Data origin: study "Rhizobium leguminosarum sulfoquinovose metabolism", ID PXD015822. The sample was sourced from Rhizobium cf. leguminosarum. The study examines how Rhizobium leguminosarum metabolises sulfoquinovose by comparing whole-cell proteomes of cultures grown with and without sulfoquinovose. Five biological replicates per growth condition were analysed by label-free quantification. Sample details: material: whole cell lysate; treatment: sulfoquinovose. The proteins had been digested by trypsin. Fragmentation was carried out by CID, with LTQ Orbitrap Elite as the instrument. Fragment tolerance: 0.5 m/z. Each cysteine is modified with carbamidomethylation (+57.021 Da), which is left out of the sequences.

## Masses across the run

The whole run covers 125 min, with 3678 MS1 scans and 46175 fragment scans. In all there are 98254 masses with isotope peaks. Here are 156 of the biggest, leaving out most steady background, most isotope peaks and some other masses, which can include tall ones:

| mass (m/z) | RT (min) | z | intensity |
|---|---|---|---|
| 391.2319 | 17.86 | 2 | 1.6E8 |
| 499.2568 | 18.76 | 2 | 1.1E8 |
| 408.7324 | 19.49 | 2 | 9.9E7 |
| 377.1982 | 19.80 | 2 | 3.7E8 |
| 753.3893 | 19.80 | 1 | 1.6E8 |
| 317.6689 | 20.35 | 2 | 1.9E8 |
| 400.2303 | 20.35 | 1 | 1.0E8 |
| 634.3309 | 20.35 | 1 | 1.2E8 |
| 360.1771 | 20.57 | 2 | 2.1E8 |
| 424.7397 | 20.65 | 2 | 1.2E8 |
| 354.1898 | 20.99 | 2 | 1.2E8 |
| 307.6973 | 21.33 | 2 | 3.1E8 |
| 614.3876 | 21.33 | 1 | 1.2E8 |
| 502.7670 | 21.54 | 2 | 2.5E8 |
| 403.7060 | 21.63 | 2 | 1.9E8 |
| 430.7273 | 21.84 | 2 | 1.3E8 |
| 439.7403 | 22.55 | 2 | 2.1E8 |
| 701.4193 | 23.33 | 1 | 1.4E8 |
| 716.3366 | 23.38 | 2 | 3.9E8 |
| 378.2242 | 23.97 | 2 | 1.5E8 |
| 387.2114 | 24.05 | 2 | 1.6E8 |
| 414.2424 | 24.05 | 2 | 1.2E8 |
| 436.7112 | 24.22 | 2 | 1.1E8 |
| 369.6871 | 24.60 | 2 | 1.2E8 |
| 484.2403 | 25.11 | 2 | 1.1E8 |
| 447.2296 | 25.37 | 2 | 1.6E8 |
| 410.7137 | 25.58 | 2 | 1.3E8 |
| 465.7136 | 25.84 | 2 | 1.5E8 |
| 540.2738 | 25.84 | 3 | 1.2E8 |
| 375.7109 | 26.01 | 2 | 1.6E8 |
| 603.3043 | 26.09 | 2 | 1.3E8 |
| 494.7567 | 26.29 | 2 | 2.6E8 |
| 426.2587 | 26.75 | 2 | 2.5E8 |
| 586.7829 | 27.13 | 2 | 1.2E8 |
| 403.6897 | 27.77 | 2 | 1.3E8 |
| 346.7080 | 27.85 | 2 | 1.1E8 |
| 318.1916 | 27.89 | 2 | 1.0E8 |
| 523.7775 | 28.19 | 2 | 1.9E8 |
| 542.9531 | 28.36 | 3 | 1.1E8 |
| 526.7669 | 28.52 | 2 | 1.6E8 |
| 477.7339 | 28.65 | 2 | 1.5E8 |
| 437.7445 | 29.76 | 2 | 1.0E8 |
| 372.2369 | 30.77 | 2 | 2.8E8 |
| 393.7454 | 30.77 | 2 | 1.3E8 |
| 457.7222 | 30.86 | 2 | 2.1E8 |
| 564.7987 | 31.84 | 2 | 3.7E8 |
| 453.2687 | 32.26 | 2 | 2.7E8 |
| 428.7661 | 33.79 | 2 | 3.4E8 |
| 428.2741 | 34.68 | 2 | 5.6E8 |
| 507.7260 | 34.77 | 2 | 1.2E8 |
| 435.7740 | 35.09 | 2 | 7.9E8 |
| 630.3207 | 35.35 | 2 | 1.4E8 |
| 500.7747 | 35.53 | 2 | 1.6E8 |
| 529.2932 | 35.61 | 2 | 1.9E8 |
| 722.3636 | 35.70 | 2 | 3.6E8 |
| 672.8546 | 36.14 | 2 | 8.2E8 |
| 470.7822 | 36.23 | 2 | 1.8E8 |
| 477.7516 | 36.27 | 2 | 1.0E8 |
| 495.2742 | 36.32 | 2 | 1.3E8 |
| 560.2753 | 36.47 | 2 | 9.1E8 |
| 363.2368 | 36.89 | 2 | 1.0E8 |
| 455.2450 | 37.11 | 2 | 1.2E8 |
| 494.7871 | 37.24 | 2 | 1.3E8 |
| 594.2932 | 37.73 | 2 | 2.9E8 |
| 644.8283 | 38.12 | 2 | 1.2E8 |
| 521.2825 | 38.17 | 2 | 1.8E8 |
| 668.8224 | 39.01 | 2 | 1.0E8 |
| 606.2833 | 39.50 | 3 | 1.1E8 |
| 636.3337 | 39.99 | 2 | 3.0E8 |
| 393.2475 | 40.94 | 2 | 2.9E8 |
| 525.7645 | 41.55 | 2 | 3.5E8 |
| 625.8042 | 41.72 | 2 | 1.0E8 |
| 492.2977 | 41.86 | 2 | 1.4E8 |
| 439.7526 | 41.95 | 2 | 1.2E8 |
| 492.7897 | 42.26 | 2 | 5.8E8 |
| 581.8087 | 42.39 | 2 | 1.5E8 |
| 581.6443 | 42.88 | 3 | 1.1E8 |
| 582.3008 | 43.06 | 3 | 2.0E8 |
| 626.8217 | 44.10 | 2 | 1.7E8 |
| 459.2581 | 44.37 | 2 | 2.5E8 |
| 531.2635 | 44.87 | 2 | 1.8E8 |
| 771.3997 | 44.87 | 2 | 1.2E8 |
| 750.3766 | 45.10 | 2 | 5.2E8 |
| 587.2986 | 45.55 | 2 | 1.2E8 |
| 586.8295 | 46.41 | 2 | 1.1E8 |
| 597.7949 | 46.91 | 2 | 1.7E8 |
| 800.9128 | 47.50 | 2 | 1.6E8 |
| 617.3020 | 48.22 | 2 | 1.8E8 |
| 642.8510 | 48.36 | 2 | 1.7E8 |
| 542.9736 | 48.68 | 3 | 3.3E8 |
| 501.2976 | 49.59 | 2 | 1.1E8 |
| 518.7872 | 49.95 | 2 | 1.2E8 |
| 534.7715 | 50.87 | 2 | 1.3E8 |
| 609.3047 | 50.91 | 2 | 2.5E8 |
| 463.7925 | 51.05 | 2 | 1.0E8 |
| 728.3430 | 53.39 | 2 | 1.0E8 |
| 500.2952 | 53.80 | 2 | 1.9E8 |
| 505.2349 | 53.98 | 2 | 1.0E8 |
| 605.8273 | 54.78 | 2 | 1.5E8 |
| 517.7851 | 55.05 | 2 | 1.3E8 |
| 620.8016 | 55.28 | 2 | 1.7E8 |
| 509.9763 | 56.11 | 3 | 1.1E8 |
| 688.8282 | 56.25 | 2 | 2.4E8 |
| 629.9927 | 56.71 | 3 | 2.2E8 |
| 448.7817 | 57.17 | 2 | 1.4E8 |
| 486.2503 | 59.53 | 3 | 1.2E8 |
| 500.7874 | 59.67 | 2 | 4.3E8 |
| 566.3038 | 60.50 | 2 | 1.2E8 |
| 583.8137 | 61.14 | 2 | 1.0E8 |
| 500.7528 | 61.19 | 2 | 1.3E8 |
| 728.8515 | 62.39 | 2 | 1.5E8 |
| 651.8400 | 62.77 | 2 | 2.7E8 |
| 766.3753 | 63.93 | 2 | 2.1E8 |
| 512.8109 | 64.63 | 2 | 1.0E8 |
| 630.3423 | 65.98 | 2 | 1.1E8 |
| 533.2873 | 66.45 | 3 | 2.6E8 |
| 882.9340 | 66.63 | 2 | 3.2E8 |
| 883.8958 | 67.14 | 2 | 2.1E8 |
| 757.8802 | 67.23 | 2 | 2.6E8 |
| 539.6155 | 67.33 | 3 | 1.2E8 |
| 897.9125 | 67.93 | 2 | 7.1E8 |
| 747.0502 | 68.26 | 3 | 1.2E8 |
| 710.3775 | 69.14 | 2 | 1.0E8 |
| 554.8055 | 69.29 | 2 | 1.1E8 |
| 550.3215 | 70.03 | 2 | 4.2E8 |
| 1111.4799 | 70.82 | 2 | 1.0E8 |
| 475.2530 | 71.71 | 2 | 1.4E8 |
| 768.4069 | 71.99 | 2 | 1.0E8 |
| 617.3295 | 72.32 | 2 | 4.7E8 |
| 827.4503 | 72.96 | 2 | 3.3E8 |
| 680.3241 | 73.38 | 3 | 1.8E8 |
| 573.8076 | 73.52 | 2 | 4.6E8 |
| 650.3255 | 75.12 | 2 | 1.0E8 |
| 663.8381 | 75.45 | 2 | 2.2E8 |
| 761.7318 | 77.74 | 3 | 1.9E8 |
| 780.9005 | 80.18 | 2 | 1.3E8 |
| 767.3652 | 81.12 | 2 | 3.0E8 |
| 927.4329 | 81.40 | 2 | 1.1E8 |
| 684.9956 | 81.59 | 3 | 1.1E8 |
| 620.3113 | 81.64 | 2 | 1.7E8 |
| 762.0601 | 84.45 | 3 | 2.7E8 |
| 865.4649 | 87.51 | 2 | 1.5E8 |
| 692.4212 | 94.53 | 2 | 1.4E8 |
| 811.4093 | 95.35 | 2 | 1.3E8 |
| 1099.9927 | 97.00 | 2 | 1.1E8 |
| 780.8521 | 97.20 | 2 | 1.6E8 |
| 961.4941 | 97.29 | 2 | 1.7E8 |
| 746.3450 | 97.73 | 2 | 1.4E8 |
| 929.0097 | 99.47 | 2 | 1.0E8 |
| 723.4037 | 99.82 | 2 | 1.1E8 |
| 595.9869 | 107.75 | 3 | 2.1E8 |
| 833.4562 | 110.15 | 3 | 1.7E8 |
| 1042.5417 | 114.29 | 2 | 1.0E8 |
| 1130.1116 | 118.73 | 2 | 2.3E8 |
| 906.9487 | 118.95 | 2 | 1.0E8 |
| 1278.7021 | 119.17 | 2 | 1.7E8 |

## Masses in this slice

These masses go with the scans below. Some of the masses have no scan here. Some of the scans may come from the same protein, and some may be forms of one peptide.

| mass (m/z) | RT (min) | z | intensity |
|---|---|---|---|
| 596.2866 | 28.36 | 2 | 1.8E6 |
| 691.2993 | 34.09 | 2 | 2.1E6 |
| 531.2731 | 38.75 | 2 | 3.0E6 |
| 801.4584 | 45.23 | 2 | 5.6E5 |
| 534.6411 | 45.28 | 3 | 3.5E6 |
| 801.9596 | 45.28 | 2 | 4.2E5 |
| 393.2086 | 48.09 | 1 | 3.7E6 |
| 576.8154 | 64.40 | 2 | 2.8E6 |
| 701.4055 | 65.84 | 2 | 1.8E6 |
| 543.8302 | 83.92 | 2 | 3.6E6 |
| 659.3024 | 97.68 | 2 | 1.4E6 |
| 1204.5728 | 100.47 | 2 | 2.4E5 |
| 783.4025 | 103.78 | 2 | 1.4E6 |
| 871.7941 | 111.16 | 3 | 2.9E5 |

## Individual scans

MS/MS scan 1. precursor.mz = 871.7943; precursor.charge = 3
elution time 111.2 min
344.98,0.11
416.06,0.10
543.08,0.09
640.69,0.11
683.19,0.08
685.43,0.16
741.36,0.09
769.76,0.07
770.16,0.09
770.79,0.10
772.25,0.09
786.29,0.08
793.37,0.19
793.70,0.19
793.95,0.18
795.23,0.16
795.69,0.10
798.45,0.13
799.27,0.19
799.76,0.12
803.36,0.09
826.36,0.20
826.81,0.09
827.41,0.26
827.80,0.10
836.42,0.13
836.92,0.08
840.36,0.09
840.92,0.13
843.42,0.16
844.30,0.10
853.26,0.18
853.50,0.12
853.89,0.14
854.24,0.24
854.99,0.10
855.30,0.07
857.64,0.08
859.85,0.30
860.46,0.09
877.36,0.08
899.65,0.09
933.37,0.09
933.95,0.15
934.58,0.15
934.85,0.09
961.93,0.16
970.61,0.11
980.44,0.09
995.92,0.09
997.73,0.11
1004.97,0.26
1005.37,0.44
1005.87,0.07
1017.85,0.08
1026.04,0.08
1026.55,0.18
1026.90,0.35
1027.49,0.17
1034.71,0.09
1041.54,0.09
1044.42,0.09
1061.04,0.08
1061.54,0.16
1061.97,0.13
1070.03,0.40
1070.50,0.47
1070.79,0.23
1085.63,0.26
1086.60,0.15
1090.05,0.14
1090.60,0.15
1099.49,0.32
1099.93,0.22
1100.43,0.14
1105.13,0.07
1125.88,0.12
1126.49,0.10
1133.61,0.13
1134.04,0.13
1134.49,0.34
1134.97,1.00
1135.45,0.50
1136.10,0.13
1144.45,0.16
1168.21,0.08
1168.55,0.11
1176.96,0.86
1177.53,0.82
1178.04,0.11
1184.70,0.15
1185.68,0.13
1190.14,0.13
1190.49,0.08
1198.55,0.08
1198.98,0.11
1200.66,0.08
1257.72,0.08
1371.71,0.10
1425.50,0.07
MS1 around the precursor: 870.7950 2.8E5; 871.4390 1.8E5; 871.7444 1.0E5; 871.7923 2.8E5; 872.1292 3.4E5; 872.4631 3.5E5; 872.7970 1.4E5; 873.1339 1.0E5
Peptide: FLSSGISELGDHLGPLLWQFAPTK [0.99]
Peak assignments: 416.06 is y4, 840.36 is y15²⁺, 877.36 is y7, 934.58 is b9, 961.93 is b18²⁺ or y17²⁺, 1005.37 is y18²⁺, 1026.04 is b19²⁺, 1061.54 is y19²⁺, 1085.63 is y9-H2O, 1086.60 is y9-H2O M+1, 1090.05 is y20²⁺, 1099.49 is b20²⁺, 1133.61 is y21²⁺, 1134.97 is b21²⁺, 1176.96 is y22²⁺, 1200.66 is y10, 1257.72 is y11

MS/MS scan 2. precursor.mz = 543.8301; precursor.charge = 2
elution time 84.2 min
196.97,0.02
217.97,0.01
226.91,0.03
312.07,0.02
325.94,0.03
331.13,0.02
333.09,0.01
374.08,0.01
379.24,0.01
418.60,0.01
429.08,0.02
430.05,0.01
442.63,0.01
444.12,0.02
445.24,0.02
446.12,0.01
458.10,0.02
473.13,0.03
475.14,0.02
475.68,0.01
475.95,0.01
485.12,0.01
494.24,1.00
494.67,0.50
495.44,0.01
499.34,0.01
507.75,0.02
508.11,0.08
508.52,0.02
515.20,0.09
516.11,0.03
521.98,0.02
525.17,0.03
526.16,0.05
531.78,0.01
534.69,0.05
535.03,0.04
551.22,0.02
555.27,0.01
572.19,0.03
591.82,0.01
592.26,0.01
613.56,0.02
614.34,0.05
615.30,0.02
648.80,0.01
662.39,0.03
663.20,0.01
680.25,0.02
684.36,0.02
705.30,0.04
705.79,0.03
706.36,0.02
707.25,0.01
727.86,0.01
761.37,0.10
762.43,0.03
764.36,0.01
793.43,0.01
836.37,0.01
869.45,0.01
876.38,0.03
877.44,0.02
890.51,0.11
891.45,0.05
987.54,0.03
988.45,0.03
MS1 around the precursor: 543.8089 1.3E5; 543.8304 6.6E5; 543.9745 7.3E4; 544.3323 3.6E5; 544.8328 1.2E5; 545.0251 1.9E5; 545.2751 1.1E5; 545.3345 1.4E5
Peptide: VPEFVALLAK [0.99]
Peak assignments: 196.97 is b2, 325.94 is b3, 331.13 is y3, 473.13 is b4, 494.24 is y9²⁺, 515.20 is y5, 516.11 is y5 M+1, 534.69 is prec-H2O²⁺, 572.19 is b5, 614.34 is y6, 615.30 is y6 M+1, 761.37 is y7, 762.43 is y7 M+1, 890.51 is y8, 891.45 is y8 M+1, 987.54 is y9

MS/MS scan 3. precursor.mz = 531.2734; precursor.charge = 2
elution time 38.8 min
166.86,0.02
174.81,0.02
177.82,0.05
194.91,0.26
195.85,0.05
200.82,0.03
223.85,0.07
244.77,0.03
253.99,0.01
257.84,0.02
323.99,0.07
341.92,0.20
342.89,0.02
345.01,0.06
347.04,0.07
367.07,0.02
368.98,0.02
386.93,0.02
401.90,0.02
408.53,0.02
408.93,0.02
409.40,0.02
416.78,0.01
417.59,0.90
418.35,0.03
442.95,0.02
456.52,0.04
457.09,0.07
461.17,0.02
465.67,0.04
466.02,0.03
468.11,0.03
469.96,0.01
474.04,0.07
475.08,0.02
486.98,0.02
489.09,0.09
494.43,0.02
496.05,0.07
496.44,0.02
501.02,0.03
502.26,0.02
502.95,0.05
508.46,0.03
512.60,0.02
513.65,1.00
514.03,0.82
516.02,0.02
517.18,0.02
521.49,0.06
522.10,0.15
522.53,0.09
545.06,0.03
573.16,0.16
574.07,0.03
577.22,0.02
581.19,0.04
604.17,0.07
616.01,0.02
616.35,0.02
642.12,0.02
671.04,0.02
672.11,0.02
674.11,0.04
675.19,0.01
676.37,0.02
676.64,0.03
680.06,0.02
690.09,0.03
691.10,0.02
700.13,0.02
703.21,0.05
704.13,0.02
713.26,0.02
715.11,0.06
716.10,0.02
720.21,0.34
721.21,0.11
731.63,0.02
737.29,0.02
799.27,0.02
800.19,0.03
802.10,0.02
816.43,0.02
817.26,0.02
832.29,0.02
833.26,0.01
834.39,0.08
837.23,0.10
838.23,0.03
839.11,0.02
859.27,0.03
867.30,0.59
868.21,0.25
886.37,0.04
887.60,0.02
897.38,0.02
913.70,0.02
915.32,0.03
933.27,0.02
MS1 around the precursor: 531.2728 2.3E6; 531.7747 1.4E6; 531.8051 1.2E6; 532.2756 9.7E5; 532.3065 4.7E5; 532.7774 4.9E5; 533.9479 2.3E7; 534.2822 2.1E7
Peptide: GHFFPESLK [0.85]; else another sequence or form [0.15]
Peak assignments: 166.86 is a2, 194.91 is b2, 323.99 is b3-H2O, 341.92 is b3, 347.04 is y3, 489.09 is b4, 522.10 is prec-H2O²⁺, 573.16 is y5, 574.07 is y5 M+1, 703.21 is y6-NH3, 704.13 is y6-NH3 M+1, 715.11 is b6, 716.10 is b6 M+1, 720.21 is y6, 721.21 is y6 M+1, 802.10 is b7, 867.30 is y7, 868.21 is y7 M+1, 915.32 is b8

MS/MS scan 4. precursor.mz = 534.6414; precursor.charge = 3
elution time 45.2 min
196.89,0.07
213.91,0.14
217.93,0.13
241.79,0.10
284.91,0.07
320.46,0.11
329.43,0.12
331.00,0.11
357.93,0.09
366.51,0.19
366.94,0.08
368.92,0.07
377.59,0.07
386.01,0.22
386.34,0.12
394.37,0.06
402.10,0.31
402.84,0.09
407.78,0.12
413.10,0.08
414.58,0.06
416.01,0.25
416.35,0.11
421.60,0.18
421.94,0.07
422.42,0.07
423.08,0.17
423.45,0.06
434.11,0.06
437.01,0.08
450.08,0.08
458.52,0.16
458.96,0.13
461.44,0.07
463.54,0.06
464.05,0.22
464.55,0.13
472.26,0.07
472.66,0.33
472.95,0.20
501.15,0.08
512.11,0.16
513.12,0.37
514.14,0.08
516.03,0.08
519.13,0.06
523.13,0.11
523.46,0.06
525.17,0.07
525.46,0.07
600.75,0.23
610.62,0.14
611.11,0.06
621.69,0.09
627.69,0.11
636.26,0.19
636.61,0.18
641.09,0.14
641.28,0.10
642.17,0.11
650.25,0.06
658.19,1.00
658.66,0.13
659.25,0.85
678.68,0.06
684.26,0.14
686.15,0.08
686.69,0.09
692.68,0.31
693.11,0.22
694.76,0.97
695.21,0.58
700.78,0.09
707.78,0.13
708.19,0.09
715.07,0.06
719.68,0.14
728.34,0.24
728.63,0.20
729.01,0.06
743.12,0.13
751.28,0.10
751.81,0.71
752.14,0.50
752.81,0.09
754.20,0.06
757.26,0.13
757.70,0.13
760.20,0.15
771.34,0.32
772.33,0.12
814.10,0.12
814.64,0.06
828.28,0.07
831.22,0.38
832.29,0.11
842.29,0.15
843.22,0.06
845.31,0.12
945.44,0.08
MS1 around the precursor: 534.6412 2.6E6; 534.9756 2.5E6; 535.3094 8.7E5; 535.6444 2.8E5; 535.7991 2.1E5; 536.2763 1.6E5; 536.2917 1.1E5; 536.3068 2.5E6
Peptide: VNAPHGAIALQQALAK [0.99]
Peak assignments: 196.89 is b2-NH3, 213.91 is b2, 217.93 is y2, 284.91 is b3, 331.00 is y3, 402.10 is y4, 416.01 is b9²⁺, 421.60 is y8²⁺, 472.66 is b10²⁺, 501.15 is b5-H2O, 519.13 is b5, 600.75 is b12²⁺, 610.62 is y12²⁺, 636.26 is b13²⁺, 658.19 is y6, 692.68 is b14²⁺, 694.76 is y14²⁺, 728.34 is b15²⁺, 751.81 is y15²⁺, 760.20 is b8, 771.34 is y7, 772.33 is y7 M+1, 831.22 is b9, 832.29 is b9 M+1, 842.29 is y8, 843.22 is y8 M+1

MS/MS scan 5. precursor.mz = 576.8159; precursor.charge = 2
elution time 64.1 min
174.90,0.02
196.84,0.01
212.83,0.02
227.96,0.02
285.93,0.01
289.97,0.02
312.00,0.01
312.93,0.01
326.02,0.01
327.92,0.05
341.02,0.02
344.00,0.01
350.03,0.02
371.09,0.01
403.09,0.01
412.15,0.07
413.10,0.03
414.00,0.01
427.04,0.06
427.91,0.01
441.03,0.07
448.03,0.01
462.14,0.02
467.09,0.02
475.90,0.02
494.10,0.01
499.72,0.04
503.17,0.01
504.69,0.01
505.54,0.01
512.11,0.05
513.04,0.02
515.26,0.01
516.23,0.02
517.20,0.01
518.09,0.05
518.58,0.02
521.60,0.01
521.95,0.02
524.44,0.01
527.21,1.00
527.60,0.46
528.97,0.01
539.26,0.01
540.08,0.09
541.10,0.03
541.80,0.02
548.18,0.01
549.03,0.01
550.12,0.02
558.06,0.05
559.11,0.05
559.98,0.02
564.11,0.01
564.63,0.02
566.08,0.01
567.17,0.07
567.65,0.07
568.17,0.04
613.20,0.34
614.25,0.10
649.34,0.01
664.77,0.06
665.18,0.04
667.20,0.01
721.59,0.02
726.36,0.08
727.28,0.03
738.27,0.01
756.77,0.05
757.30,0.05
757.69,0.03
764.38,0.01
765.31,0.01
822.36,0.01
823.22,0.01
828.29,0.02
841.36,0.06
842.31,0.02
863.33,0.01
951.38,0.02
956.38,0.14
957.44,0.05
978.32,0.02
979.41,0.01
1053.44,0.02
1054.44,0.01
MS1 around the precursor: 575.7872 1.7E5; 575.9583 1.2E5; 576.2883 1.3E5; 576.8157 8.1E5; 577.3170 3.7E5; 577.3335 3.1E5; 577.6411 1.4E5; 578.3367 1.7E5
Peptide: VPDDLPLIDR [0.99]
Peak assignments: 174.90 is y1, 427.04 is b4, 427.91 is b4 M+1, 512.11 is a5, 516.23 is y4, 517.20 is y4 M+1, 527.21 is y9²⁺, 540.08 is b5, 541.10 is b5 M+1, 567.65 is prec-H2O²⁺, 613.20 is y5, 614.25 is y5 M+1, 726.36 is y6, 727.28 is y6 M+1, 841.36 is y7, 842.31 is y7 M+1, 956.38 is y8, 957.44 is y8 M+1, 1053.44 is y9, 1054.44 is y9 M+1

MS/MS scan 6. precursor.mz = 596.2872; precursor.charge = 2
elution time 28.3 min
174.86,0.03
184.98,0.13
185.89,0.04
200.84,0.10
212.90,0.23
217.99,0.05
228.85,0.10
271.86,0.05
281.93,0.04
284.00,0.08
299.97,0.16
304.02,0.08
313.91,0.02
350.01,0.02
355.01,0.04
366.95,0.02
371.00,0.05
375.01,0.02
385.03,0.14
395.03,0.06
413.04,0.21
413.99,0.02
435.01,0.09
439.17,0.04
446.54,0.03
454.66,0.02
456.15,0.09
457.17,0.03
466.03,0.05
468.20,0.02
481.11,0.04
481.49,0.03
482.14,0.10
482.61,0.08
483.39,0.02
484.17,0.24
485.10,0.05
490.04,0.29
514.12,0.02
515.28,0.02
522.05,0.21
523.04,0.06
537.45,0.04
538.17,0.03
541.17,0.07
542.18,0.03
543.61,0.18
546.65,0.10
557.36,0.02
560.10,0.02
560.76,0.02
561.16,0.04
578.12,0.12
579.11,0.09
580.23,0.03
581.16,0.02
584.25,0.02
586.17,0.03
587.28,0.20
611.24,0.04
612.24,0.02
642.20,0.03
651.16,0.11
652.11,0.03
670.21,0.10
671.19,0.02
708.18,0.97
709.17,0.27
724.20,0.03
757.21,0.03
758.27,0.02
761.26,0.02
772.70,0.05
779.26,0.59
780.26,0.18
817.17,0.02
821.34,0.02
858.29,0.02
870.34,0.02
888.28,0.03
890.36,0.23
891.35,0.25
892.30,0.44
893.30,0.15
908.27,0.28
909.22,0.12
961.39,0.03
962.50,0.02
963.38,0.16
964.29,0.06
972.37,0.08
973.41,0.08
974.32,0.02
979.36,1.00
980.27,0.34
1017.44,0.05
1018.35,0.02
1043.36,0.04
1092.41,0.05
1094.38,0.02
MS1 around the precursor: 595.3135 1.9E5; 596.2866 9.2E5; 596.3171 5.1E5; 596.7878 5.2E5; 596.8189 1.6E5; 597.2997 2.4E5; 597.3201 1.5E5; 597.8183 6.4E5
Peptide: VLAEAGESMER [0.99]
Peak assignments: 184.98 is a2, 212.90 is b2, 284.00 is b3, 304.02 is y2, 395.03 is b4-H2O, 413.04 is b4, 413.99 is b4 M+1, 435.01 is y3, 456.15 is a5, 484.17 is b5, 485.10 is b5 M+1, 490.04 is y9²⁺, 522.05 is y4, 523.04 is y4 M+1, 541.17 is b6, 542.18 is b6 M+1, 546.65 is y10²⁺, 587.28 is prec-H2O²⁺, 642.20 is a7, 651.16 is y5, 652.11 is y5 M+1, 670.21 is b7, 671.19 is b7 M+1, 708.18 is y6, 709.17 is y6 M+1, 757.21 is b8, 761.26 is y7-H2O, 779.26 is y7, 780.26 is y7 M+1, 870.34 is b9-H2O, 888.28 is b9, 908.27 is y8, 909.22 is y8 M+1, 961.39 is y9-H2O, 979.36 is y9, 980.27 is y9 M+1, 1017.44 is b10, 1018.35 is b10 M+1, 1092.41 is y10

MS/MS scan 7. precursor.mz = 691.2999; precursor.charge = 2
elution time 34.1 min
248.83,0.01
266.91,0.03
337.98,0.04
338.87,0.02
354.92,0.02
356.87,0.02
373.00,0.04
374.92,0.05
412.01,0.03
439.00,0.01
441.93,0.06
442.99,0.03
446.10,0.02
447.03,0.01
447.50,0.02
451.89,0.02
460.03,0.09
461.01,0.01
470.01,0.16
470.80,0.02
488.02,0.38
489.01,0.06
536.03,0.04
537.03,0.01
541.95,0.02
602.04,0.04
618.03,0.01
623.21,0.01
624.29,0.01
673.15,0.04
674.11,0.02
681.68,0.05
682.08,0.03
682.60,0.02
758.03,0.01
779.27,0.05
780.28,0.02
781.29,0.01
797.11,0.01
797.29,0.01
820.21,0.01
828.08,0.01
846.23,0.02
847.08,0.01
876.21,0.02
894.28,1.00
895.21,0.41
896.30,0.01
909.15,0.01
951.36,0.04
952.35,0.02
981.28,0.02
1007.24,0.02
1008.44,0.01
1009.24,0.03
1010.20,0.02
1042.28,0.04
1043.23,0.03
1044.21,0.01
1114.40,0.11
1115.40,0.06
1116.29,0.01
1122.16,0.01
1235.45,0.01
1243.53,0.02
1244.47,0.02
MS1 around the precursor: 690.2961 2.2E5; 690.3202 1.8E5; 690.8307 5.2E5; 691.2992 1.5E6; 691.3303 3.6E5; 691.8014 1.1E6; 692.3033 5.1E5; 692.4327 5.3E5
Peptide: GSDDIPTCYPEK [0.99]
Peak assignments: 373.00 is y3, 374.92 is b4, 447.50 is y7²⁺, 460.03 is a5, 470.01 is b5-H2O, 488.02 is b5, 489.01 is b5 M+1, 536.03 is y4, 537.03 is y4 M+1, 682.08 is prec-H2O²⁺, 779.27 is y6-H2O, 780.28 is y6-H2O M+1, 894.28 is y7, 895.21 is y7 M+1, 1007.24 is y8, 1008.44 is y8 M+1, 1009.24 is b9, 1010.20 is b9 M+1

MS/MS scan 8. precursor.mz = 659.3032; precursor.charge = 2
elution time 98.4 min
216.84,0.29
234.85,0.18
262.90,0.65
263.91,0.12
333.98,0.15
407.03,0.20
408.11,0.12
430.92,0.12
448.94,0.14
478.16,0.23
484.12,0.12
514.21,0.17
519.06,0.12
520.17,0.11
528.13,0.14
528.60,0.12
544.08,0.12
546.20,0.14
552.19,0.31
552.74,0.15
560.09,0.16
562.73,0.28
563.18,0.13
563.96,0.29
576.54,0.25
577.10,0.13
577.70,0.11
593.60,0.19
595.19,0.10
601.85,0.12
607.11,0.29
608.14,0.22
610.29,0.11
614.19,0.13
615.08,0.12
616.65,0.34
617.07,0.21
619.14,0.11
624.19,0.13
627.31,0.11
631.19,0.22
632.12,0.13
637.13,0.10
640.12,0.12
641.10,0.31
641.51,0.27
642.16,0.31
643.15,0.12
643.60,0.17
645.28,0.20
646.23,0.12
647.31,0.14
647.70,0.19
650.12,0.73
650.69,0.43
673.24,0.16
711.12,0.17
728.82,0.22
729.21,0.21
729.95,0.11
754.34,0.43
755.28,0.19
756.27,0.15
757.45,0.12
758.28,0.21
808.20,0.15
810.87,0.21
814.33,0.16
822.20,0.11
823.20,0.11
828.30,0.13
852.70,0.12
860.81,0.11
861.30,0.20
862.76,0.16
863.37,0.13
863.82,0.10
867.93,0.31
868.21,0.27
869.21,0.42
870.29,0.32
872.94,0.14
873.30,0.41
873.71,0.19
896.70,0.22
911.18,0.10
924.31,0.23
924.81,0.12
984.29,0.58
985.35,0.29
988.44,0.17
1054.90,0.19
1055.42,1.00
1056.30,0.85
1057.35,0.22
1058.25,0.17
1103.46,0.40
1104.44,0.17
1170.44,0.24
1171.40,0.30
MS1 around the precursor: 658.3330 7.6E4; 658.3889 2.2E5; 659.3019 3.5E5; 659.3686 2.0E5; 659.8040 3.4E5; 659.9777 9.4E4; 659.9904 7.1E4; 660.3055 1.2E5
Peptide: FDADDFEAFLK [0.99]
Peak assignments: 234.85 is a2, 262.90 is b2, 333.98 is b3, 407.03 is y3, 430.92 is b4-H2O, 448.94 is b4, 478.16 is y4, 563.96 is b5, 607.11 is y5, 650.12 is prec-H2O²⁺, 711.12 is b6, 754.34 is y6, 755.28 is y6 M+1, 822.20 is b7-H2O, 869.21 is y7, 911.18 is b8, 984.29 is y8, 985.35 is y8 M+1, 1055.42 is y9, 1056.30 is y9 M+1, 1170.44 is y10, 1171.40 is b10

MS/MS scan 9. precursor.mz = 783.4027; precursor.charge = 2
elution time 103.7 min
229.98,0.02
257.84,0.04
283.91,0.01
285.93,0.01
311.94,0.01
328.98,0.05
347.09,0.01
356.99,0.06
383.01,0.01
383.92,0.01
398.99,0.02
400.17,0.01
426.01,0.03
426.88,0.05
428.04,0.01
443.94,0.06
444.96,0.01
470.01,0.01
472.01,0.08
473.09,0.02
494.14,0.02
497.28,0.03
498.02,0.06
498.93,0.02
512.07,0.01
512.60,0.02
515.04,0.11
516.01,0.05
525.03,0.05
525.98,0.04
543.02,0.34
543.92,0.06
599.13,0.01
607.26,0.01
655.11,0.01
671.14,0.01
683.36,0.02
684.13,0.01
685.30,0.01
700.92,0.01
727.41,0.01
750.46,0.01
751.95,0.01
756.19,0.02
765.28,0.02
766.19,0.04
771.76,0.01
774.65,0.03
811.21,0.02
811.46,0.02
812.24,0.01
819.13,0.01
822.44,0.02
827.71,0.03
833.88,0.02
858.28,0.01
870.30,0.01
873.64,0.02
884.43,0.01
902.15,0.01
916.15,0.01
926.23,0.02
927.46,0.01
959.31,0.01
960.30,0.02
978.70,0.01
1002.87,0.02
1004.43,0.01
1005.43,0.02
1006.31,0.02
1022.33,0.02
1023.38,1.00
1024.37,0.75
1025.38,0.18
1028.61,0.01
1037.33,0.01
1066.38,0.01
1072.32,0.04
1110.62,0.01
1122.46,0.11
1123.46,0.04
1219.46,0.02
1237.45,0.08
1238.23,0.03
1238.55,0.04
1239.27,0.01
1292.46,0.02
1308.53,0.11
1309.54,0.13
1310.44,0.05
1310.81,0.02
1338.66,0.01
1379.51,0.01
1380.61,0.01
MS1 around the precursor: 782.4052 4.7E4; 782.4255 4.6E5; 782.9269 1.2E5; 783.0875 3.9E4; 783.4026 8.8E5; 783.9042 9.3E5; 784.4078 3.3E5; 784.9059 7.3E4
Peptide: WAADVPDGFIFSLK [0.99]
Peak assignments: 257.84 is b2, 328.98 is b3, 426.01 is b4-H2O, 443.94 is b4, 444.96 is b4 M+1, 494.14 is y4, 515.04 is a5, 525.03 is b5-H2O, 543.02 is b5, 543.92 is b5 M+1, 1005.43 is y9-H2O, 1023.38 is y9, 1024.37 is y9 M+1, 1072.32 is b10, 1122.46 is y10, 1123.46 is y10 M+1, 1237.45 is y11, 1308.53 is y12

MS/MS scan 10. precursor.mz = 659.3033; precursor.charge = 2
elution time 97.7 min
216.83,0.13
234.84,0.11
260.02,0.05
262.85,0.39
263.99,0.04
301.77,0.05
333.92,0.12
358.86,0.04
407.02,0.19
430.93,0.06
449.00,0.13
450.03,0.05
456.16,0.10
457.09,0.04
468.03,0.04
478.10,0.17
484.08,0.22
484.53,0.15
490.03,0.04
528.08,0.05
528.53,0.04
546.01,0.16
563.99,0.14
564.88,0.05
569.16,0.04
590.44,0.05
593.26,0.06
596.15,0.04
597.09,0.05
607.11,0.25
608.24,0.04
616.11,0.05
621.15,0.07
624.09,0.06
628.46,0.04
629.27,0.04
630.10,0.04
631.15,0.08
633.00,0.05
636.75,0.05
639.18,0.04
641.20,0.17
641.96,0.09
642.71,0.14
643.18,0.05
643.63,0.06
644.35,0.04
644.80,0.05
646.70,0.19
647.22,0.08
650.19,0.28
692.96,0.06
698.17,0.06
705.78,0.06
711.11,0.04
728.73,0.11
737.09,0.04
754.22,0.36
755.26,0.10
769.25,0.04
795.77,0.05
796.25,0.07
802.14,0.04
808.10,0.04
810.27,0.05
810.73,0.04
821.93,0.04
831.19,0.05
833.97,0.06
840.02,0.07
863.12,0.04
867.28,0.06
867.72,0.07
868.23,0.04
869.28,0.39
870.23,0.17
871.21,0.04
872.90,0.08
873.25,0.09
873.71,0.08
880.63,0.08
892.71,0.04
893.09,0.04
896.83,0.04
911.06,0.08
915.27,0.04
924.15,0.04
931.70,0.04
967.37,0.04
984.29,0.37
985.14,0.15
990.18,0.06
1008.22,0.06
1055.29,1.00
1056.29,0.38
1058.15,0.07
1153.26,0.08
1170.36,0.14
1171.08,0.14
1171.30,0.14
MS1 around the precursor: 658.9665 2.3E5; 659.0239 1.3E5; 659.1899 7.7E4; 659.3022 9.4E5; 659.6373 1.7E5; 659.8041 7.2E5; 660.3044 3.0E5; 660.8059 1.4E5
Same precursor as scan 8. The peaks in common include that scan's y3, y4, y5, y6, y7, y8, y9 and y10.
Peptide: FDADDFEAFLK [0.99]
Peak assignments: 234.84 is a2, 260.02 is y2, 262.85 is b2, 333.92 is b3, 407.02 is y3, 430.93 is b4-H2O, 449.00 is b4, 450.03 is b4 M+1, 478.10 is y4, 546.01 is b5-H2O, 563.99 is b5, 564.88 is b5 M+1, 607.11 is y5, 608.24 is y5 M+1, 650.19 is prec-H2O²⁺, 692.96 is b6-H2O, 711.11 is b6, 754.22 is y6, 755.26 is y6 M+1, 840.02 is b7, 869.28 is y7, 870.23 is y7 M+1, 893.09 is b8-H2O, 911.06 is b8, 984.29 is y8, 985.14 is y8 M+1, 1055.29 is y9, 1056.29 is y9 M+1, 1058.15 is b9, 1170.36 is y10, 1171.30 is b10

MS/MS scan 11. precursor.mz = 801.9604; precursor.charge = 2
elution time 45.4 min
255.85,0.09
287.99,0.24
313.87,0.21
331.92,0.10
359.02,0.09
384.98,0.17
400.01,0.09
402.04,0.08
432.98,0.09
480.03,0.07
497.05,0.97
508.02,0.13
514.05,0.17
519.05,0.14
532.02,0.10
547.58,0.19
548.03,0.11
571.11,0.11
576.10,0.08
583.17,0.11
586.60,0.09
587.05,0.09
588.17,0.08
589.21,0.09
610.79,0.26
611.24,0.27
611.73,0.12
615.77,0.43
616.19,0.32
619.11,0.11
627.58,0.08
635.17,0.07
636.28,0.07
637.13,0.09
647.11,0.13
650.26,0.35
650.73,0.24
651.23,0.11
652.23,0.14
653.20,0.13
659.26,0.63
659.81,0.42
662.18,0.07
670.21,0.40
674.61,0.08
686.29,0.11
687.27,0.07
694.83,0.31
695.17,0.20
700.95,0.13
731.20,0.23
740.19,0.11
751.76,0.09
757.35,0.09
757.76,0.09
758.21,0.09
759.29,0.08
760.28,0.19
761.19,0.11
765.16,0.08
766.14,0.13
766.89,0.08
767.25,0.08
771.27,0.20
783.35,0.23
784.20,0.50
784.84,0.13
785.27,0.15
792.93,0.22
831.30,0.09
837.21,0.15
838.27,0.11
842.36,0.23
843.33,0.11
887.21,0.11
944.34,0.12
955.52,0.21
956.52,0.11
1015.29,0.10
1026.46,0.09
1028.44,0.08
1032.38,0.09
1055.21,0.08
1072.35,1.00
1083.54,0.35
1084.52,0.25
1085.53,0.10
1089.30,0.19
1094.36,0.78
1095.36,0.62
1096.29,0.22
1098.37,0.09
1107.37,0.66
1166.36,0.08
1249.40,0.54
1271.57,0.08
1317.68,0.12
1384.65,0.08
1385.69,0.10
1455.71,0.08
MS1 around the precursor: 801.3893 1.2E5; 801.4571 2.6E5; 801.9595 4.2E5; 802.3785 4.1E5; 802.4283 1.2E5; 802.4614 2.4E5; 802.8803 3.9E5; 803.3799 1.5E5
Peptide: VNAPHGAIALQQALAK selected as M+1 [0.99]
Peak assignments: 402.04 is y4, 519.05 is b5, 576.10 is b6, 610.79 is y12²⁺, 647.11 is b7, 659.26 is y13²⁺, 694.83 is y14²⁺, 760.28 is b8, 761.19 is b8 M+1, 771.27 is y7, 831.30 is b9, 842.36 is y8, 843.33 is y8 M+1, 944.34 is b10, 955.52 is y9, 956.52 is y9 M+1, 1026.46 is y10, 1055.21 is b11-NH3, 1072.35 is b11, 1083.54 is y11, 1084.52 is y11 M+1, 1271.57 is b13, 1317.68 is y13, 1384.65 is b14, 1455.71 is b15

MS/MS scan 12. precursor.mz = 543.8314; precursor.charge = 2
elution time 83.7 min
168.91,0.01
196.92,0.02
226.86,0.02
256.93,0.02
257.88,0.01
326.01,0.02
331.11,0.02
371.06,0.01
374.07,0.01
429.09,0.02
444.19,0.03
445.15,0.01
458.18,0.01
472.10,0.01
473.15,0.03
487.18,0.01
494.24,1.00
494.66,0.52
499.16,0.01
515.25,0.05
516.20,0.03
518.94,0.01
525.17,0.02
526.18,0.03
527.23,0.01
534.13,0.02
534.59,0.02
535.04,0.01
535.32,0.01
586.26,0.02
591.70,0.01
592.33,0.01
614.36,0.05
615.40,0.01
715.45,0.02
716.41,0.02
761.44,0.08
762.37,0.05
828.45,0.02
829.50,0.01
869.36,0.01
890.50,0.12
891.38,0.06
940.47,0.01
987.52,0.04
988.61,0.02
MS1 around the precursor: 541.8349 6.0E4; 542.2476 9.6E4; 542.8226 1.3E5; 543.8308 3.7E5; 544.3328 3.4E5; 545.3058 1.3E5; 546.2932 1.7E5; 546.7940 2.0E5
Same precursor as scan 2. The peaks in common include scan 2's b4, y3, y5, y6, y7, y8, y9 and y9²⁺.
Peptide: VPEFVALLAK [0.99]
Peak assignments: 196.92 is b2, 326.01 is b3, 331.11 is y3, 444.19 is y4, 473.15 is b4, 494.24 is y9²⁺, 515.25 is y5, 614.36 is y6, 615.40 is y6 M+1, 761.44 is y7, 762.37 is y7 M+1, 890.50 is y8, 891.38 is y8 M+1, 940.47 is b9, 987.52 is y9, 988.61 is y9 M+1

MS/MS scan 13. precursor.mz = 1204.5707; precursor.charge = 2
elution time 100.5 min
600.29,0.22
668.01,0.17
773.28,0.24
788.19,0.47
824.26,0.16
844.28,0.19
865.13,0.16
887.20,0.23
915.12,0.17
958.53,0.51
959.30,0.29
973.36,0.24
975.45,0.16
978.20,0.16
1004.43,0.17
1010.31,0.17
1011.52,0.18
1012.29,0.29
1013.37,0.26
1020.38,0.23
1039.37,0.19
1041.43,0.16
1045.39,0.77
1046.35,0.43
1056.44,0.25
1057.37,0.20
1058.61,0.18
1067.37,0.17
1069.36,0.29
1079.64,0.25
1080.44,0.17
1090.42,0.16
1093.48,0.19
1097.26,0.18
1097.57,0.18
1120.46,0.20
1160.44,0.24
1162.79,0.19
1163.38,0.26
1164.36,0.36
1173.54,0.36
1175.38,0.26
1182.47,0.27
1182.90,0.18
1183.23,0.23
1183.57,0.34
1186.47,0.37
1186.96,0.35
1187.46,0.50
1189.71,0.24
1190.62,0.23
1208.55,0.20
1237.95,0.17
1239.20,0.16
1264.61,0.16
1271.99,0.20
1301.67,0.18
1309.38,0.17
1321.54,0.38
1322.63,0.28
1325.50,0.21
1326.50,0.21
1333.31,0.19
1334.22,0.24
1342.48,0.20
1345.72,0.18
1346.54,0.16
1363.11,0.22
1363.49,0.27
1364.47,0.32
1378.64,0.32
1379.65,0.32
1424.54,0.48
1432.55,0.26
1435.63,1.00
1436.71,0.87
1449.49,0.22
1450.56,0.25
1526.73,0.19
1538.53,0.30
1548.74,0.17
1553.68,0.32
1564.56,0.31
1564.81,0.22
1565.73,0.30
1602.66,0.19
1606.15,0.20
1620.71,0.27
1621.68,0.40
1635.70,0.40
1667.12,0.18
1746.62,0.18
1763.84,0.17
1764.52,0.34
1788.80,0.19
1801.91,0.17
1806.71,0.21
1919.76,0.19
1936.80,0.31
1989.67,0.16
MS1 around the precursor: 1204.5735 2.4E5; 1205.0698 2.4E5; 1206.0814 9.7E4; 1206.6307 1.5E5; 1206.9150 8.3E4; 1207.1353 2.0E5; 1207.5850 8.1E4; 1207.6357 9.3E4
Peptide: TWNLEEAEGGLYSGIWEATPGK [0.99]
Peak assignments: 773.28 is b6, 788.19 is y7, 844.28 is b7, 958.53 is y9, 973.36 is b8, 1012.29 is b9-H2O, 1045.39 is y10, 1046.35 is y10 M+1, 1069.36 is b10-H2O, 1182.47 is b11-H2O, 1208.55 is y11, 1321.54 is y12, 1322.63 is y12 M+1, 1363.49 is b12, 1378.64 is y13, 1379.65 is y13 M+1, 1432.55 is b13-H2O, 1435.63 is y14, 1436.71 is y14 M+1, 1450.56 is b13, 1564.56 is y15, 1602.66 is b15-H2O, 1620.71 is b15, 1635.70 is y16, 1764.52 is y17, 1788.80 is b16-H2O, 1806.71 is b16

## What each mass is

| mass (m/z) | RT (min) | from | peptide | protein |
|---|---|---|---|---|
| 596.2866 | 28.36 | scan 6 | VLAEAGESMER | DUF72 domain-containing protein (A0A444HV16) |
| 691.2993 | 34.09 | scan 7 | GSDDIPTCYPEK | DUF72 domain-containing protein (A0A444HV16) |
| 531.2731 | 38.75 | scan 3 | GHFFPESLK | DUF72 domain-containing protein (A0A444HV16) |
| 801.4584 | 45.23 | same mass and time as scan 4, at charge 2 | VNAPHGAIALQQALAK | DUF72 domain-containing protein (A0A444HV16) |
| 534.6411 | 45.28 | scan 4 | VNAPHGAIALQQALAK | DUF72 domain-containing protein (A0A444HV16) |
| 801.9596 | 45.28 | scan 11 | VNAPHGAIALQQALAK selected as M+1 | DUF72 domain-containing protein (A0A444HV16) |
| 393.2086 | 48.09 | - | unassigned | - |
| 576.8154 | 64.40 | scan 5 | VPDDLPLIDR | a variant or close relative of DUF72 domain-containing protein (A0A444HV16) |
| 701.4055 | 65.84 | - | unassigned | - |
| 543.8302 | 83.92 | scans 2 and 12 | VPEFVALLAK | DUF72 domain-containing protein (A0A444HV16) |
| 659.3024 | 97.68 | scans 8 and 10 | FDADDFEAFLK | DUF72 domain-containing protein (A0A444HV16) |
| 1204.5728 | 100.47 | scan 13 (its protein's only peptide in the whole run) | TWNLEEAEGGLYSGIWEATPGK | Cupin (A0A2K9Z0Q0) (rests on one peptide) |
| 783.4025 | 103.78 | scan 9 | WAADVPDGFIFSLK | DUF72 domain-containing protein (A0A444HV16) |
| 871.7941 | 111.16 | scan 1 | FLSSGISELGDHLGPLLWQFAPTK | DUF72 domain-containing protein (A0A444HV16) |

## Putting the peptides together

- Scans 1, 2, 3, 4, 5, 6, 7, 8, 9, 10, 11 and 12: 9 peptides of DUF72 domain-containing protein (EHI47_21625, A0A444HV16, Rhizobium leguminosarum) or of its close relatives.